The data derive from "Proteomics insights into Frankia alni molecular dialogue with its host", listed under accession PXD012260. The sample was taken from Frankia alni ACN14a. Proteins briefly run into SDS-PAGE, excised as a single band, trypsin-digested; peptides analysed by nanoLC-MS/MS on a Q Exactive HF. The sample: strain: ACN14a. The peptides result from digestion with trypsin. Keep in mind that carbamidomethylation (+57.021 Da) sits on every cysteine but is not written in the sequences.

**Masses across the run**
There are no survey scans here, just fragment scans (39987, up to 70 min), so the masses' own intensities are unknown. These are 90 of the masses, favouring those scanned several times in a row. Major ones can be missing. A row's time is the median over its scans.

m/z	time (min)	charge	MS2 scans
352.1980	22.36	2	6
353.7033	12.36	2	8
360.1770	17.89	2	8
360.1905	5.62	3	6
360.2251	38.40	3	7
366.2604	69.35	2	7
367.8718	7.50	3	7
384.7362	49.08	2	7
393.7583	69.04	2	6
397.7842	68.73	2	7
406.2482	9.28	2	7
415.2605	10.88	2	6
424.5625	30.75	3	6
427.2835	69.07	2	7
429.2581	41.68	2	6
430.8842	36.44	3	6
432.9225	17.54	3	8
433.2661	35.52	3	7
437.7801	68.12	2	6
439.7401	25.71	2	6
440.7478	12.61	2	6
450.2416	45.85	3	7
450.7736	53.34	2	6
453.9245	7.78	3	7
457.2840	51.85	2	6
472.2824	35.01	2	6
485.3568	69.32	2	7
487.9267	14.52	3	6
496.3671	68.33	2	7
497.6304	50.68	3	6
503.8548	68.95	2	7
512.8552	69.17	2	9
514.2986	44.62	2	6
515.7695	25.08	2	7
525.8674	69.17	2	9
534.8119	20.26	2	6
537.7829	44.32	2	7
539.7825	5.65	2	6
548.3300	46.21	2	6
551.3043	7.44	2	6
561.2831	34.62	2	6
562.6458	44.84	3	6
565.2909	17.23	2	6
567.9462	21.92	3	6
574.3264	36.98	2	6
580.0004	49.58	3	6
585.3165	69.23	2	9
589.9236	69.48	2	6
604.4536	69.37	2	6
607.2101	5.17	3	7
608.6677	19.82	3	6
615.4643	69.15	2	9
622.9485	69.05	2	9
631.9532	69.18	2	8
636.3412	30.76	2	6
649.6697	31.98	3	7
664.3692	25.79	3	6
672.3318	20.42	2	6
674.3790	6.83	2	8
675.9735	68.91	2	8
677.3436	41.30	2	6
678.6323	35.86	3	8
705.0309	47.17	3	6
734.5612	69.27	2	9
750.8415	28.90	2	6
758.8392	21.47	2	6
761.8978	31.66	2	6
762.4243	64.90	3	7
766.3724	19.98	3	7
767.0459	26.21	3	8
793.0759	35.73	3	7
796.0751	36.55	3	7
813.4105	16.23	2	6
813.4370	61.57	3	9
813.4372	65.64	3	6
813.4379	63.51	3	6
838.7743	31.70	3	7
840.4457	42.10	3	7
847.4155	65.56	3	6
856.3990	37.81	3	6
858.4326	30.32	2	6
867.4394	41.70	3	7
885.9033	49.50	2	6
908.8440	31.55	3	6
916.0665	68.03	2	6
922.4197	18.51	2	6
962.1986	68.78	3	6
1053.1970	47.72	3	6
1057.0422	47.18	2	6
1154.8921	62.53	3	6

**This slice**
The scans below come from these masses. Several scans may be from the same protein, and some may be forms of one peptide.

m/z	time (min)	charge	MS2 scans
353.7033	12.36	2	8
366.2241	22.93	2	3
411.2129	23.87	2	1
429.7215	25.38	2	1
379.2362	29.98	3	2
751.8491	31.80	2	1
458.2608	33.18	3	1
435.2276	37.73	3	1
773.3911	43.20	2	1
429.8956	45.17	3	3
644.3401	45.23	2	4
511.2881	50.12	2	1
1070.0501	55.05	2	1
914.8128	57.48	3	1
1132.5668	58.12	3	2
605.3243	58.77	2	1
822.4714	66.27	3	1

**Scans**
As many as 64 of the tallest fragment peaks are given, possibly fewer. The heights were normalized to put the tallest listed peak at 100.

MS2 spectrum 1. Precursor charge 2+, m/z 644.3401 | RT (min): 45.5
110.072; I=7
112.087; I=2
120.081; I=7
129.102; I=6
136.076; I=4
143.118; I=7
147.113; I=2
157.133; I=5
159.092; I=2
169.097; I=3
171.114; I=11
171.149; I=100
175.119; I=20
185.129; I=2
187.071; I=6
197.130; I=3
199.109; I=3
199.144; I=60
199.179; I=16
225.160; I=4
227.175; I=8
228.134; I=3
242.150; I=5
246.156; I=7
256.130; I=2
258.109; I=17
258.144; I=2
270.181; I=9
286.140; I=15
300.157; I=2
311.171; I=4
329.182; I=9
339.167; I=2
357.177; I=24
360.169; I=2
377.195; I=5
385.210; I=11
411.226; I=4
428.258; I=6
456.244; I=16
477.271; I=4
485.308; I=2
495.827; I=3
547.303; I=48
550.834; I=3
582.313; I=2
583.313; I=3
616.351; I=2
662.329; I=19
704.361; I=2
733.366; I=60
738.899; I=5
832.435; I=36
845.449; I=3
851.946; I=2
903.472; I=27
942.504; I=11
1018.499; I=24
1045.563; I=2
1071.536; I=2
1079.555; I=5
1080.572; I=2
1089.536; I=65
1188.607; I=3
Call: VVADAVADGLMAR (prob. 0.99)
Protein: Small ribosomal subunit protein uS2 (rpsB, Q0RDQ4)
Fragment matches: 175.119 is y1, 246.156 is y2, 377.195 is y3, 547.303 is y5, 662.329 is y6, 733.366 is y7, 832.435 is y8, 903.472 is y9, 1018.499 is y10, 1089.536 is y11, 1188.607 is y12, 199.144 is b2, 270.181 is b3, 385.210 is b4, 456.244 is b5, 360.169 is y3-NH3, 171.149 is a2, 143.118 is internal VA-CO, 171.114 is internal VA, 187.071 is internal AD, 242.150 is internal AVA, 258.109 is internal ADA, 286.140 is internal VAD, 357.177 is internal VADA, 112.087 is imm R-NH3

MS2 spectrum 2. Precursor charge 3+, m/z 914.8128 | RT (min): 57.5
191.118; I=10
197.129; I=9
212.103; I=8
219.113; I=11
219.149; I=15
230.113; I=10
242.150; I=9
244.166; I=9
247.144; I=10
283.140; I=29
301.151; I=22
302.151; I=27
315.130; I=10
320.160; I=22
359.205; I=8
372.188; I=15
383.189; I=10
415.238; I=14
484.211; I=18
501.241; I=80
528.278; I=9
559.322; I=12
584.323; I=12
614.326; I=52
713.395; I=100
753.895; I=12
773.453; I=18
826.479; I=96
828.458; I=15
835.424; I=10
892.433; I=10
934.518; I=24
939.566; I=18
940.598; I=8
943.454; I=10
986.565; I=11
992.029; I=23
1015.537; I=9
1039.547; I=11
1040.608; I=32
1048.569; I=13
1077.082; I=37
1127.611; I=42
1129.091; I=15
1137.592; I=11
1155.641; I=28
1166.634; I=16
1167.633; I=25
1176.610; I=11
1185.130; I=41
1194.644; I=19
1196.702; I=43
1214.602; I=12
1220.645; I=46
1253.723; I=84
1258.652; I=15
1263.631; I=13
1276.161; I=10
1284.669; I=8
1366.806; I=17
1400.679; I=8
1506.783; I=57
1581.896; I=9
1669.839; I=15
Call: AFTIISGGVNIYPQEIEDSLTLHPK (prob. 0.90)
Protein: Acyl-CoA ligase (FRAAL5525, Q0REF2)
Fragment matches: 244.166 is y2, 191.118 is y3 2+, 1039.547 is y9, 1506.783 is y13, 753.895 is y13 2+, 1669.839 is y14, 835.424 is y14 2+, 219.113 is b2, 320.160 is b3, 302.151 is b3-H2O, 415.238 is b4-H2O, 828.458 is b9-H2O

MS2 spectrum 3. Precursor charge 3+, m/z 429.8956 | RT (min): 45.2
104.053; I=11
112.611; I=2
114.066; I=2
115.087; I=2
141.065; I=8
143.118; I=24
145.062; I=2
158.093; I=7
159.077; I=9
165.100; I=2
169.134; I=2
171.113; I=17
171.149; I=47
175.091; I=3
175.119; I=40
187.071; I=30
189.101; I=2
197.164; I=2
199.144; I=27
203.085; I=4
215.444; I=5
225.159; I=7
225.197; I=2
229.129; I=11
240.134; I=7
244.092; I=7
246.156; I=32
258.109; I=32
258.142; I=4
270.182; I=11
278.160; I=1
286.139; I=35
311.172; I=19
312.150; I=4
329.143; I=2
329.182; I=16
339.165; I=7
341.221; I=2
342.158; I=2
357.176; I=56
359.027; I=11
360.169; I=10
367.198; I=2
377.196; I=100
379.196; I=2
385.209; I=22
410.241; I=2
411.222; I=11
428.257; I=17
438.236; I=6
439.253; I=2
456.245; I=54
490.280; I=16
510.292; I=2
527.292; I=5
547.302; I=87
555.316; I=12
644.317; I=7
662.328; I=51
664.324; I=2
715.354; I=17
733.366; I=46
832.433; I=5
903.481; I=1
Same neutral mass as scan 1, in a different charge state and at about the same time. Shared peaks include scan 1's b5, y1, y2, y3, y5, y6, y7 and y8.
Call: VVADAVADGLMAR (prob. 0.99)
Protein: Small ribosomal subunit protein uS2 (rpsB, Q0RDQ4)
Fragment matches: 175.119 is y1, 246.156 is y2, 377.196 is y3, 189.101 is y3 2+, 490.280 is y4, 547.302 is y5, 662.328 is y6, 733.366 is y7, 832.433 is y8, 199.144 is b2, 270.182 is b3, 385.209 is b4, 456.245 is b5, 555.316 is b6, 158.093 is y1-NH3, 229.129 is y2-NH3, 360.169 is y3-NH3, 644.317 is y6-H2O, 715.354 is y7-H2O, 367.198 is b4-H2O, 438.236 is b5-H2O, 171.149 is a2, 143.118 is internal VA-CO, 159.077 is internal AD-CO, 171.113 is internal VA, 175.091 is internal MA-CO, 187.071 is internal AD, 203.085 is internal MA, 244.092 is internal ADG, 258.109 is internal ADA, 286.139 is internal VAD, 357.176 is internal VADA, 104.053 is imm M

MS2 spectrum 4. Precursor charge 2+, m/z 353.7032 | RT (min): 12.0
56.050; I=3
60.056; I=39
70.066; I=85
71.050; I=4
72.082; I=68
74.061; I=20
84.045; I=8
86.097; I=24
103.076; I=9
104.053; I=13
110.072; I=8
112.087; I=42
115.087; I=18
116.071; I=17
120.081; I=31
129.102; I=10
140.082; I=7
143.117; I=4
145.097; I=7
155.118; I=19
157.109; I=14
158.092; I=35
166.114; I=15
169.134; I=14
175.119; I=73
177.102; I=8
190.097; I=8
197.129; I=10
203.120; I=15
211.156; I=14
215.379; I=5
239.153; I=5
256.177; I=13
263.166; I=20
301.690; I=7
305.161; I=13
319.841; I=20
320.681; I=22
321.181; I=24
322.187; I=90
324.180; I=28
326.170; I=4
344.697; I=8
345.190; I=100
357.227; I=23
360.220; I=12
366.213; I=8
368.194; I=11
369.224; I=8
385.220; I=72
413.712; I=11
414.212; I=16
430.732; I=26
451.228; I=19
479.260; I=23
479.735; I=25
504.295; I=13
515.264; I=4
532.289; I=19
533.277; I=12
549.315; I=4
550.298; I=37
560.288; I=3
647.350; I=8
Call: no peptide assigned

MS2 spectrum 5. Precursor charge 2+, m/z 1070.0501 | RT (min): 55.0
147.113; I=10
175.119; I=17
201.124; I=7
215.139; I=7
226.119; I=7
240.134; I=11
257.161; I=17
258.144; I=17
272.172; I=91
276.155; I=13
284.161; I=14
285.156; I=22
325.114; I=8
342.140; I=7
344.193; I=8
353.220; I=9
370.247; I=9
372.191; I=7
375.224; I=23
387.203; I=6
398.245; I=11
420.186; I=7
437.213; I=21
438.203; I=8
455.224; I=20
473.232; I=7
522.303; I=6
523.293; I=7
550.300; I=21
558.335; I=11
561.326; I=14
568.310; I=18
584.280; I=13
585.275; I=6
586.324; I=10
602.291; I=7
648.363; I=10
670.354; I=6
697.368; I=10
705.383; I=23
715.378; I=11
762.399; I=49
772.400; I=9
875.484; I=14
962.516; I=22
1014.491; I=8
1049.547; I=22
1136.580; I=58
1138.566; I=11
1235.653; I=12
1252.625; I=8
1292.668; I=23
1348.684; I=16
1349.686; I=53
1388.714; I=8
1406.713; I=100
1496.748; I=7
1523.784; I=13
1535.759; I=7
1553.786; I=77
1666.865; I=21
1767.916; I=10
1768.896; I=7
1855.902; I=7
Call: GGGLSTLFGGGVSSSLGGSSVVEK (prob. 0.99)
Protein: Protein-export membrane protein SecG (FRAAL4584, Q0RH09)
Fragment matches: 147.113 is y1, 276.155 is y2, 375.224 is y3, 561.326 is y5, 648.363 is y6, 705.383 is y7, 762.399 is y8, 875.484 is y9, 962.516 is y10, 1049.547 is y11, 1136.580 is y12, 1235.653 is y13, 1292.668 is y14, 1349.686 is y15, 1406.713 is y16, 1553.786 is y17, 1666.865 is y18, 1767.916 is y19, 285.156 is b4, 372.191 is b5, 473.232 is b6, 586.324 is b7, 258.144 is y2-H2O, 1388.714 is y16-H2O, 1535.759 is y17-H2O, 455.224 is b6-H2O, 568.310 is b7-H2O, 715.378 is b8-H2O, 772.400 is b9-H2O, 257.161 is a4, 344.193 is a5, 201.124 is internal LS, 215.139 is internal TL

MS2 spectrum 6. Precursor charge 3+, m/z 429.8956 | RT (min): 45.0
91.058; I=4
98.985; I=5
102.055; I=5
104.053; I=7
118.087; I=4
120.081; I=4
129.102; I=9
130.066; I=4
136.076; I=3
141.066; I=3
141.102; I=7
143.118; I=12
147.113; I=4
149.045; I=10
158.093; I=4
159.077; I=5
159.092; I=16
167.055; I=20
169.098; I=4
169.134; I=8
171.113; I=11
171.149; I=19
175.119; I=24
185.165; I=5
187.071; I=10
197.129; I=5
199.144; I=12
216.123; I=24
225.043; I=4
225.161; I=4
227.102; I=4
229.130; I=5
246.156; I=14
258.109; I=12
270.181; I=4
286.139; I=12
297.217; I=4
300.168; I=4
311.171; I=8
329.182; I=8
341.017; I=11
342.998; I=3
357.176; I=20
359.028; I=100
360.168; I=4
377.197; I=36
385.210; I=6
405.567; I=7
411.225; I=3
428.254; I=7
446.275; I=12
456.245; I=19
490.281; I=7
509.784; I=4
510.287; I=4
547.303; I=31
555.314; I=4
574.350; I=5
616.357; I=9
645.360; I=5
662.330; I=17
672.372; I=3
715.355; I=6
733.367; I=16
The same precursor as scan 3 and at about the same time. Shared peaks include scan 3's b6, y1, y2, y3, y4, y5, y6 and y7.
Call: VVADAVADGLMAR (prob. 0.99)
Protein: Small ribosomal subunit protein uS2 (rpsB, Q0RDQ4)
Fragment matches: 175.119 is y1, 246.156 is y2, 377.197 is y3, 490.281 is y4, 547.303 is y5, 662.330 is y6, 733.367 is y7, 199.144 is b2, 270.181 is b3, 385.210 is b4, 456.245 is b5, 555.314 is b6, 158.093 is y1-NH3, 229.130 is y2-NH3, 360.168 is y3-NH3, 715.355 is y7-H2O, 171.149 is a2, 428.254 is a5, 258.109 is internal ADA, 286.139 is internal VAD, 357.176 is internal VADA, 104.053 is imm M

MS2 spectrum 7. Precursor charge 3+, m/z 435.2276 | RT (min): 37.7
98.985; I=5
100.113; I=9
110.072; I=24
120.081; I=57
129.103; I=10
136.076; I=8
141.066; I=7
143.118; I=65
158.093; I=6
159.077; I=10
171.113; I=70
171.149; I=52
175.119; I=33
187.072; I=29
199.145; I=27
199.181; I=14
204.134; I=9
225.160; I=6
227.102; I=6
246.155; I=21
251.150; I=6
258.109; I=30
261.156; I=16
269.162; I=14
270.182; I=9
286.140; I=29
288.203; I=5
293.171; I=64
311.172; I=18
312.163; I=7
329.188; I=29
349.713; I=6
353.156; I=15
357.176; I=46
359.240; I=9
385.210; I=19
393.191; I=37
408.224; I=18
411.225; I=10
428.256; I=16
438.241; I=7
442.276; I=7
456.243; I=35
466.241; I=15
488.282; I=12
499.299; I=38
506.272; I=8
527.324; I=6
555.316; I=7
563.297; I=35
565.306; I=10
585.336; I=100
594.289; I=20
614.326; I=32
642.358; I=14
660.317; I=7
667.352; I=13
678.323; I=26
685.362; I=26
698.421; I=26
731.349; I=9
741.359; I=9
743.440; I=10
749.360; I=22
Against scan 1, this peptide measures about 16.00 Da heavier. Recurring here: scan 1's b2, b3, b4, b5, y1 and y2. Moved by the same mass: that scan's y3 to 393.191, y5 to 563.297, y6 to 678.323, y7 to 749.360.
Call: VVADAVADGLM[+15.9949]AR (prob. 0.99)
Protein: Small ribosomal subunit protein uS2 (rpsB, Q0RDQ4)
Fragment matches: 175.119 is y1, 246.155 is y2, 393.191 is y3, 506.272 is y4, 563.297 is y5, 678.323 is y6, 749.360 is y7, 199.145 is b2, 270.182 is b3, 385.210 is b4, 456.243 is b5, 555.316 is b6, 158.093 is y1-NH3, 442.276 is y4-CH4SO, 499.299 is y5-CH4SO, 614.326 is y6-CH4SO, 660.317 is y6-H2O, 685.362 is y7-CH4SO, 731.349 is y7-H2O, 594.289 is y12-NH3 2+, 438.241 is b5-H2O, 171.149 is a2, 258.109 is internal ADA, 286.140 is internal VAD, 357.176 is internal VADA
Probable co-eluting peptide: SQHLVFGEFGGK (3+, m/z 435.89): 204.134 is y2, 261.156 is y3, 353.156 is b3, 408.224 is y4, 466.241 is b4, 565.306 is b5, 741.359 is y7

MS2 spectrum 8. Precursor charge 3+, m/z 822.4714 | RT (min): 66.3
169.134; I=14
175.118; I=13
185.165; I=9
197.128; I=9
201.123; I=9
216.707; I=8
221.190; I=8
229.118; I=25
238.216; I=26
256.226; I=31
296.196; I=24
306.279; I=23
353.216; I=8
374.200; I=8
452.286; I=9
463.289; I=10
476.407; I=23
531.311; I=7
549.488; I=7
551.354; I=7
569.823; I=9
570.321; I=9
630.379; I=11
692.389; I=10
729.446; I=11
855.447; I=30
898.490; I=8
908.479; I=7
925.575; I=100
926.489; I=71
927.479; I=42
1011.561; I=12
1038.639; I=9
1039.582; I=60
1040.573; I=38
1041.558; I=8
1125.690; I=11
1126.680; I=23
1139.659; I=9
Call: no confident match

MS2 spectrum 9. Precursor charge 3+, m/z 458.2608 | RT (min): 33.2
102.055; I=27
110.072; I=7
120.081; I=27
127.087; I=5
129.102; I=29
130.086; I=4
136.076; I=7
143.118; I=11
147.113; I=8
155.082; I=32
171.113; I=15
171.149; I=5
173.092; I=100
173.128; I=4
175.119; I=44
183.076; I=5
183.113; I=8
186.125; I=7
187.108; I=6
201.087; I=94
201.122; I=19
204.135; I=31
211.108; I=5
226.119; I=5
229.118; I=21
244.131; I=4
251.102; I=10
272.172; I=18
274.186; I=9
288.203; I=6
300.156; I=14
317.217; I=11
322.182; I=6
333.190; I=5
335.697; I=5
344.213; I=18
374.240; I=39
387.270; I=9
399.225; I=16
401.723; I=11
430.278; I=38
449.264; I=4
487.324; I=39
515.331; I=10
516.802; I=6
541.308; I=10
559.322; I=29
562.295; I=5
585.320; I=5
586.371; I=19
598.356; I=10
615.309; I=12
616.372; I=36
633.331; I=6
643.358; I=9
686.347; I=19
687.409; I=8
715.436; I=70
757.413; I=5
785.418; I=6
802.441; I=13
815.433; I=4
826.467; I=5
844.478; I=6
Call: LTRDEAVAQVLR via the M+2 peak (prob. 0.90)
Protein: 3-keto-5-aminohexanoate cleavage enzyme (FRAAL3565, Q0RJV2)
Fragment matches: 175.119 is y1, 288.203 is y2, 387.270 is y3, 515.331 is y4, 586.371 is y5, 186.125 is b3 2+, 615.309 is b5, 686.347 is b6, 785.418 is b7, 102.055 is imm E

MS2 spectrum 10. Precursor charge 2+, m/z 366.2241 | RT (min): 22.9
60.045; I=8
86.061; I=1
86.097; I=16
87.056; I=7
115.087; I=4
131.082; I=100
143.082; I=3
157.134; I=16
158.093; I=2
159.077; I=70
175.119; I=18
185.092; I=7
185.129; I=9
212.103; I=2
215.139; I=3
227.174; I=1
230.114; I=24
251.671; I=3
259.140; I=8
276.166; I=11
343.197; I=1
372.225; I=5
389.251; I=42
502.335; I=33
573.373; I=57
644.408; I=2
Call: SAALLTR (prob. 0.99)
Protein: Small ribosomal subunit protein uS2 (rpsB, Q0RDQ4)
Fragment matches: 175.119 is y1, 276.166 is y2, 389.251 is y3, 502.335 is y4, 251.671 is y4 2+, 573.373 is y5, 644.408 is y6, 159.077 is b2, 230.114 is b3, 343.197 is b4, 158.093 is y1-NH3, 259.140 is y2-NH3, 372.225 is y3-NH3, 212.103 is b3-H2O, 60.045 is a1, 131.082 is a2, 115.087 is internal AA-CO, 143.082 is internal AA, 157.134 is internal AL-CO, 185.129 is internal AL, 215.139 is internal LT, 227.174 is internal LL, 86.097 is imm L/I

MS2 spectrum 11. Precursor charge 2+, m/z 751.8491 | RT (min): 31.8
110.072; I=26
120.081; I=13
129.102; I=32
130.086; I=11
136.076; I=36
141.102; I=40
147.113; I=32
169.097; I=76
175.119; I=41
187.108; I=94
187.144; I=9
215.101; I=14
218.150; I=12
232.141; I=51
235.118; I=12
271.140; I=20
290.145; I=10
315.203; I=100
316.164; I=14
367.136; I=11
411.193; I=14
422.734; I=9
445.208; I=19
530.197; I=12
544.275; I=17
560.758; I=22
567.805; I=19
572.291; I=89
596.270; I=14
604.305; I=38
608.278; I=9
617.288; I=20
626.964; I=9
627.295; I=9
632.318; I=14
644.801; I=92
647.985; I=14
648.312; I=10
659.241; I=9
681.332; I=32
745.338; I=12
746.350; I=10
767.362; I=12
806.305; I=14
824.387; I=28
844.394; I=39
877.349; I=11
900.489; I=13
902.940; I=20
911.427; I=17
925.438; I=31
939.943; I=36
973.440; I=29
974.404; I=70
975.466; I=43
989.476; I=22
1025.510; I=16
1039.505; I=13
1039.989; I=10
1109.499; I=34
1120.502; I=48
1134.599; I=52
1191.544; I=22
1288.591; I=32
Call: DVPAFEYHNDPAK (prob. 0.99)
Protein: Acyl-CoA ligase (FRAAL5525, Q0REF2)
Fragment matches: 147.113 is y1, 218.150 is y2, 315.203 is y3, 544.275 is y5, 681.332 is y6, 844.394 is y7, 973.440 is y8, 1120.502 is y9, 560.758 is y9 2+, 1191.544 is y10, 596.270 is y10 2+, 1288.591 is y11, 644.801 is y11 2+, 215.101 is b2, 129.102 is y1-H2O, 130.086 is y1-NH3, 187.108 is a2, 316.164 is internal PAF, 367.136 is internal HND, 445.208 is internal PAFE, 530.197 is internal YHND, 110.072 is imm H, 120.081 is imm F, 136.076 is imm Y

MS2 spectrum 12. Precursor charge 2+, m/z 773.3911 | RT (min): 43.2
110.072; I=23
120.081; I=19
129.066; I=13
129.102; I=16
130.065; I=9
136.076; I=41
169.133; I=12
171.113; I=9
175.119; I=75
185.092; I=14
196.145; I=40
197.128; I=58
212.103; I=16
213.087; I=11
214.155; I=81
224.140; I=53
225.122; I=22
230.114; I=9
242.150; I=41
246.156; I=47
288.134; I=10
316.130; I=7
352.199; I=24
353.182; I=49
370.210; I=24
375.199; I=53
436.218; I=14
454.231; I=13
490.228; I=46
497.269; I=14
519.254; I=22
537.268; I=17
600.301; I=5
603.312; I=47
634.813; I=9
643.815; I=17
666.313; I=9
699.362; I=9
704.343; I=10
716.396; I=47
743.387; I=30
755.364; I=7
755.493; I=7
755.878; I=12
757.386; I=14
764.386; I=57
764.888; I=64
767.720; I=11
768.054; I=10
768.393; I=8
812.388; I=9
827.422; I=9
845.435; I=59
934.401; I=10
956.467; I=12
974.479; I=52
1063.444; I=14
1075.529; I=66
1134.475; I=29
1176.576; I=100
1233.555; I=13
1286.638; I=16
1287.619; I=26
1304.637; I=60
Call: QLQTTEELIDEAR (prob. 0.99)
Protein: 3-keto-5-aminohexanoate cleavage enzyme (FRAAL3565, Q0RJV2)
Fragment matches: 175.119 is y1, 246.156 is y2, 375.199 is y3, 490.228 is y4, 603.312 is y5, 716.396 is y6, 845.435 is y7, 974.479 is y8, 1075.529 is y9, 1176.576 is y10, 1304.637 is y11, 242.150 is b2, 370.210 is b3, 699.362 is y6-NH3, 827.422 is y7-H2O, 956.467 is y8-H2O, 1287.619 is y11-NH3, 643.815 is y11-H2O 2+, 224.140 is b2-H2O, 225.122 is b2-NH3, 352.199 is b3-H2O, 353.182 is b3-NH3, 454.231 is b4-NH3, 214.155 is a2, 764.386 is precursor-H2O 2+, 212.103 is internal QT-H2O, 230.114 is internal QT, 764.888 is precursor-H2O 2+ isotope

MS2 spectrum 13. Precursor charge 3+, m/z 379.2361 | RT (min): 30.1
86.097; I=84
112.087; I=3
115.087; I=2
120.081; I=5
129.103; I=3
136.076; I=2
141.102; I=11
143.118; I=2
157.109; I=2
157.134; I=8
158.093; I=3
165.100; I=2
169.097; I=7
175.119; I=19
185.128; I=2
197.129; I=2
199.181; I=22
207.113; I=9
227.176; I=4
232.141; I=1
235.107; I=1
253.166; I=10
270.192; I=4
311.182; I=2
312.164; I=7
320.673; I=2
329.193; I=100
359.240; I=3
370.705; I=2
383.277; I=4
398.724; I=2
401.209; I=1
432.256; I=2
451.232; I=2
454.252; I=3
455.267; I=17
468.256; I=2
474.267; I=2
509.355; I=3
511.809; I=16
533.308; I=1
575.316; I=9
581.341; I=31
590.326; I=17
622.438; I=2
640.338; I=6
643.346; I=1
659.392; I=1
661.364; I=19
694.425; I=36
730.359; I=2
Call: ILIRPVDPGR (prob. 0.99)
Protein: VOC domain-containing protein (FRAAL3816, Q0RJ54)
Fragment matches: 175.119 is y1, 232.141 is y2, 329.193 is y3, 165.100 is y3 2+, 640.338 is y6, 320.673 is y6 2+, 398.724 is y7 2+, 455.267 is y8 2+, 511.809 is y9 2+, 227.176 is b2, 157.109 is y1-H2O, 158.093 is y1-NH3, 311.182 is y3-H2O, 312.164 is y3-NH3, 199.181 is a2, 197.129 is internal PV, 270.192 is internal IR, 383.277 is internal LIR, 468.256 is internal RPVD, 86.097 is imm L/I, 112.087 is imm R-NH3

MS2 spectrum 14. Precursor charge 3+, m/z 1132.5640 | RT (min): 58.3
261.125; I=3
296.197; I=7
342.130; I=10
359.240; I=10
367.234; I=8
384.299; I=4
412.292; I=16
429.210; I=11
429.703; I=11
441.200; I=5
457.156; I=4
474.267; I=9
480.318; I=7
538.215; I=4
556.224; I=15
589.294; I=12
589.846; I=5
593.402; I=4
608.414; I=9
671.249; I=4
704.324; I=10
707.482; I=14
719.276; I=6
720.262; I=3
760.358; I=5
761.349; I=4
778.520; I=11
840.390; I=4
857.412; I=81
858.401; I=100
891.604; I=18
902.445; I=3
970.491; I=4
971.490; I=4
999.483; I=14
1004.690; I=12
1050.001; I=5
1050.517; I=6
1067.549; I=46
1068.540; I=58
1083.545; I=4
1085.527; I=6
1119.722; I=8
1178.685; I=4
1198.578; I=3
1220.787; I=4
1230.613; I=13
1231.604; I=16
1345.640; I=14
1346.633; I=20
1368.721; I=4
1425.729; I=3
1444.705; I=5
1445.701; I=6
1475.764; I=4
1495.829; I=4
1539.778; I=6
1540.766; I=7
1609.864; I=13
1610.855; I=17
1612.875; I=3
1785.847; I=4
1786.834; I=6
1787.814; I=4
Call: KLGIPVVAILDTN[+0.9840]CDPDEVDYPIPGNDDAIR (prob. 0.85); or KLGIPVVAILDTNCDPDEVDYPIPGNDDAIR via the M+1 peak (prob. 0.10)
Either deamidation, or the instrument picked a heavier isotope.
Protein: Small ribosomal subunit protein uS2 (rpsB, Q0RDQ4)
Fragment matches (best match): 359.240 is y3, 474.267 is y4, 589.294 is y5, 760.358 is y7, 857.412 is y8, 429.210 is y8 2+, 970.491 is y9, 1067.549 is y10, 1230.613 is y11, 1345.640 is y12, 1444.705 is y13, 1785.847 is y16, 412.292 is b4, 608.414 is b6, 707.482 is b7, 778.520 is b8, 891.604 is b9, 1004.690 is b10, 1119.722 is b11, 1495.829 is b14, 1610.855 is b15, 1083.545 is b20 2+, 840.390 is y8-NH3, 1050.517 is y10-NH3, 296.197 is b6-NH3 2+, 384.299 is a4, 261.125 is internal YP, 342.130 is internal PDE, 367.234 is internal GIPV, 441.200 is internal PDEV, 457.156 is internal DPDE, 480.318 is internal PVVAI, 556.224 is internal PDEVD, 593.402 is internal PVVAIL, 971.490 is y9 isotope, 1346.633 is y12 isotope, 1445.701 is y13 isotope

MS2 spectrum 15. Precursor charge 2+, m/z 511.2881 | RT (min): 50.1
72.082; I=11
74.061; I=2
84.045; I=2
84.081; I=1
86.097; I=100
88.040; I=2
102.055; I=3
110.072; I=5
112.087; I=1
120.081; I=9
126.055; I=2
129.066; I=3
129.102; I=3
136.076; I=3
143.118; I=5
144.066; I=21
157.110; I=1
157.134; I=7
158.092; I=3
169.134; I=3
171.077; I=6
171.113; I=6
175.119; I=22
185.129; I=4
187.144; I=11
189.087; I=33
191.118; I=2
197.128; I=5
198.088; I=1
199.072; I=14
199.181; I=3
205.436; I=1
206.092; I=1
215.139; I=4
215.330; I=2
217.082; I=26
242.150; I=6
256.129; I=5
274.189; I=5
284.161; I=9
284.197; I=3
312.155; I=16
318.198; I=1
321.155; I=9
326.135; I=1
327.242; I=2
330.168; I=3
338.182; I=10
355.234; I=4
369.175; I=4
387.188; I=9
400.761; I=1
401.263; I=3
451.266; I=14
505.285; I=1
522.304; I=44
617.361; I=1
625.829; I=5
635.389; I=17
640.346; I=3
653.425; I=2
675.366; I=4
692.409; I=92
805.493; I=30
Call: DTLGLAIYR (prob. 0.99)
Protein: VOC domain-containing protein (FRAAL3816, Q0RJ54)
Fragment matches: 175.119 is y1, 338.182 is y2, 451.266 is y3, 522.304 is y4, 635.389 is y5, 318.198 is y5 2+, 692.409 is y6, 805.493 is y7, 217.082 is b2, 330.168 is b3, 387.188 is b4, 157.110 is y1-H2O, 158.092 is y1-NH3, 321.155 is y2-NH3, 199.072 is b2-H2O, 312.155 is b3-H2O, 369.175 is b4-H2O, 88.040 is a1, 189.087 is a2, 143.118 is internal LG-CO, 157.134 is internal LA-CO, 171.113 is internal LG, 185.129 is internal LA, 187.144 is internal TL-CO, 197.128 is internal TL-H2O, 215.139 is internal TL, 242.150 is internal GLA, 284.197 is internal LGL, 355.234 is internal LGLA, 74.061 is imm T, 86.097 is imm L/I, 112.087 is imm R-NH3, 136.076 is imm Y

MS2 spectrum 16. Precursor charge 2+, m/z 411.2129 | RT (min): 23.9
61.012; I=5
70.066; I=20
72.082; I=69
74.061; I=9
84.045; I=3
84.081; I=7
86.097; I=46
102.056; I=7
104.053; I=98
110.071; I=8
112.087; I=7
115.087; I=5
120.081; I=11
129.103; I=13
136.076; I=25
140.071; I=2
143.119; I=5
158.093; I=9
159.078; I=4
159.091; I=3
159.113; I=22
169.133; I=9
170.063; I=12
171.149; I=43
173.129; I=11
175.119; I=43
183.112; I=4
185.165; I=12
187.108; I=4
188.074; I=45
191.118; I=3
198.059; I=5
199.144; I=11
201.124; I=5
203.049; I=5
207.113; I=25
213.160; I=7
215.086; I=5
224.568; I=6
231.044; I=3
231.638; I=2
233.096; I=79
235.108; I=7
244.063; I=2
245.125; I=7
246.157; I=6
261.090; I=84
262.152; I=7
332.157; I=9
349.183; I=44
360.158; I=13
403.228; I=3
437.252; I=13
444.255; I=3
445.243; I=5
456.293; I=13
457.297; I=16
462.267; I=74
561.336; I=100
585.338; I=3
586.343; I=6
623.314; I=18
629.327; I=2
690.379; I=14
Call: MEVLSSR (prob. 0.99)
Protein: VOC domain-containing protein (FRAAL3816, Q0RJ54)
Fragment matches: 175.119 is y1, 262.152 is y2, 349.183 is y3, 462.267 is y4, 231.638 is y4 2+, 561.336 is y5, 690.379 is y6, 261.090 is b2, 360.158 is b3, 158.093 is y1-NH3, 245.125 is y2-NH3, 332.157 is y3-NH3, 444.255 is y4-H2O, 445.243 is y4-NH3, 233.096 is a2, 173.129 is internal LS-CO, 183.112 is internal LS-H2O, 185.165 is internal VL-CO, 201.124 is internal LS, 213.160 is internal VL, 72.082 is imm V, 84.045 is imm E-H2O, 86.097 is imm L/I, 102.056 is imm E, 104.053 is imm M, 112.087 is imm R-NH3

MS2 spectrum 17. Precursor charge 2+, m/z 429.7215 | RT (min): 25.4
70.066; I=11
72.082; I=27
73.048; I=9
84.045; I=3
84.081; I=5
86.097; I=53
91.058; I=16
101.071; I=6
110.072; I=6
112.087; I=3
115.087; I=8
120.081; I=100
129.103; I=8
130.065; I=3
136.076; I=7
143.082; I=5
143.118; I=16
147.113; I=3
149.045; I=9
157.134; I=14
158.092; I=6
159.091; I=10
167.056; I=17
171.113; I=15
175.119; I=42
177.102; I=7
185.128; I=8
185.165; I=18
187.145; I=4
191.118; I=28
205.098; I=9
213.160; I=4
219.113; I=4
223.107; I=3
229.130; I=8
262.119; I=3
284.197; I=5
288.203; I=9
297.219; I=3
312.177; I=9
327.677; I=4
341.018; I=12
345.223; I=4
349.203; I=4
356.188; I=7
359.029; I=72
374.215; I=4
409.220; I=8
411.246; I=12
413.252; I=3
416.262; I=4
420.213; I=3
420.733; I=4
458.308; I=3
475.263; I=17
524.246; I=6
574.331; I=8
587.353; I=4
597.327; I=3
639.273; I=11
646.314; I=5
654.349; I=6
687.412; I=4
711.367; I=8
Call: FGGWVHR (prob. 0.99)
Protein: Acyl-CoA ligase (FRAAL5525, Q0REF2)
Fragment matches: 175.119 is y1, 312.177 is y2, 411.246 is y3, 597.327 is y4, 654.349 is y5, 327.677 is y5 2+, 711.367 is y6, 356.188 is y6 2+, 205.098 is b2, 262.119 is b3, 158.092 is y1-NH3, 177.102 is a2, 72.082 is imm V, 110.072 is imm H, 112.087 is imm R-NH3, 120.081 is imm F, 159.091 is imm W
Probable co-eluting peptide: VALVTGAAR (2+, m/z 429.26): 171.113 is b2, 284.197 is b3, 374.215 is y4, 475.263 is y5, 574.331 is y6, 687.412 is y7

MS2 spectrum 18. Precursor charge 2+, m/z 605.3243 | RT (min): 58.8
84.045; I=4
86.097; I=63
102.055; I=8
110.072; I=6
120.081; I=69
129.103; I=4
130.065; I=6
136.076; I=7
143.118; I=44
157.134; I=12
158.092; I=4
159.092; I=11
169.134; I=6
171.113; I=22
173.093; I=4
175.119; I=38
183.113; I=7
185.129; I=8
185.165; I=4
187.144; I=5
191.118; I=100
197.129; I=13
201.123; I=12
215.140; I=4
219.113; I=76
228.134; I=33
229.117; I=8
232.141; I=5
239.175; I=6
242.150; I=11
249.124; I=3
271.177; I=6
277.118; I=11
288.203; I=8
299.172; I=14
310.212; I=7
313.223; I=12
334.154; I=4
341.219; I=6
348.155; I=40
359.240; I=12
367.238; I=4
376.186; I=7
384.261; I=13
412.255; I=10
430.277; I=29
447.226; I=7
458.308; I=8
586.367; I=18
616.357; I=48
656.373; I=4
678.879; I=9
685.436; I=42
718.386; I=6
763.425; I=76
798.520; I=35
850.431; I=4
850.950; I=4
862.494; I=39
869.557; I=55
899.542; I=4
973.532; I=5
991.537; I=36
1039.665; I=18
Call: AFEVFWAALR (prob. 0.99)
Protein: Acyl-CoA ligase (FRAAL5525, Q0REF2)
Fragment matches: 175.119 is y1, 288.203 is y2, 359.240 is y3, 430.277 is y4, 616.357 is y5, 763.425 is y6, 862.494 is y7, 991.537 is y8, 219.113 is b2, 348.155 is b3, 447.226 is b4, 158.092 is y1-NH3, 271.177 is y2-NH3, 973.532 is y8-H2O, 191.118 is a2, 157.134 is internal AL-CO, 185.129 is internal AL, 201.123 is internal EV-CO, 229.117 is internal EV, 249.124 is internal FE-CO, 277.118 is internal FE, 334.154 is internal FW, 376.186 is internal FEV, 84.045 is imm E-H2O, 86.097 is imm L/I, 102.055 is imm E, 120.081 is imm F, 159.092 is imm W
Probable co-eluting peptide: GIGLAIVQALVR (2+, m/z 605.39): 171.113 is b2, 228.134 is b3, 341.219 is b4, 412.255 is b5, 458.308 is y4, 586.367 is y5, 685.436 is y6, 798.520 is y7, 869.557 is y8, 1039.665 is y10

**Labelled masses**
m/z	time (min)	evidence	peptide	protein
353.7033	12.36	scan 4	no label	-
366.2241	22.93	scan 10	SAALLTR	rpsB
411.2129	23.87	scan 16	MEVLSSR	VOC domain-containing protein (Q0RJ54)
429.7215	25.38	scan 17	FGGWVHR	Acyl-CoA ligase (Q0REF2)
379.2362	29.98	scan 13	ILIRPVDPGR	VOC domain-containing protein (Q0RJ54)
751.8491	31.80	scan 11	DVPAFEYHNDPAK	Acyl-CoA ligase (Q0REF2)
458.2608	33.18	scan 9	LTRDEAVAQVLR via the M+2 peak	3-keto-5-aminohexanoate cleavage enzyme (Q0RJV2)
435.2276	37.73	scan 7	VVADAVADGLM[+15.9949]AR	rpsB
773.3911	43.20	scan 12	QLQTTEELIDEAR	3-keto-5-aminohexanoate cleavage enzyme (Q0RJV2)
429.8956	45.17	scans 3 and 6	VVADAVADGLMAR	rpsB
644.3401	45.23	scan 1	VVADAVADGLMAR	rpsB
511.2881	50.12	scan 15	DTLGLAIYR	VOC domain-containing protein (Q0RJ54)
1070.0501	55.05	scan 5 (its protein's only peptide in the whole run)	GGGLSTLFGGGVSSSLGGSSVVEK	Protein-export membrane protein SecG (Q0RH09) (rests on one peptide)
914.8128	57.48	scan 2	AFTIISGGVNIYPQEIEDSLTLHPK	Acyl-CoA ligase (Q0REF2)
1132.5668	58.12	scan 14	KLGIPVVAILDTN[+0.9840]CDPDEVDYPIPGNDDAIR	rpsB
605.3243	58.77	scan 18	AFEVFWAALR	Acyl-CoA ligase (Q0REF2)
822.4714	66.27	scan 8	no label	-

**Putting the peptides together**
- Scans 1, 3, 6, 7, 10 and 14: 3 peptides of Small ribosomal subunit protein uS2 (rpsB, Q0RDQ4). These scans cover residues 178-228 of its 291 residues.
- Scans 2, 11, 17 and 18: 4 peptides of Acyl-CoA ligase (FRAAL5525, Q0REF2). These scans cover residues 83-92, 240-246, 384-396 and 430-454 of its 536 residues.
- Scans 9 and 12: 2 peptides of 3-keto-5-aminohexanoate cleavage enzyme (FRAAL3565, Q0RJV2). These scans cover residues 26-38 and 56-67 of its 301 residues.
- Scans 13, 15 and 16: 3 peptides of VOC domain-containing protein (FRAAL3816, Q0RJ54). These scans cover residues 3-19 and 26-34 of its 139 residues.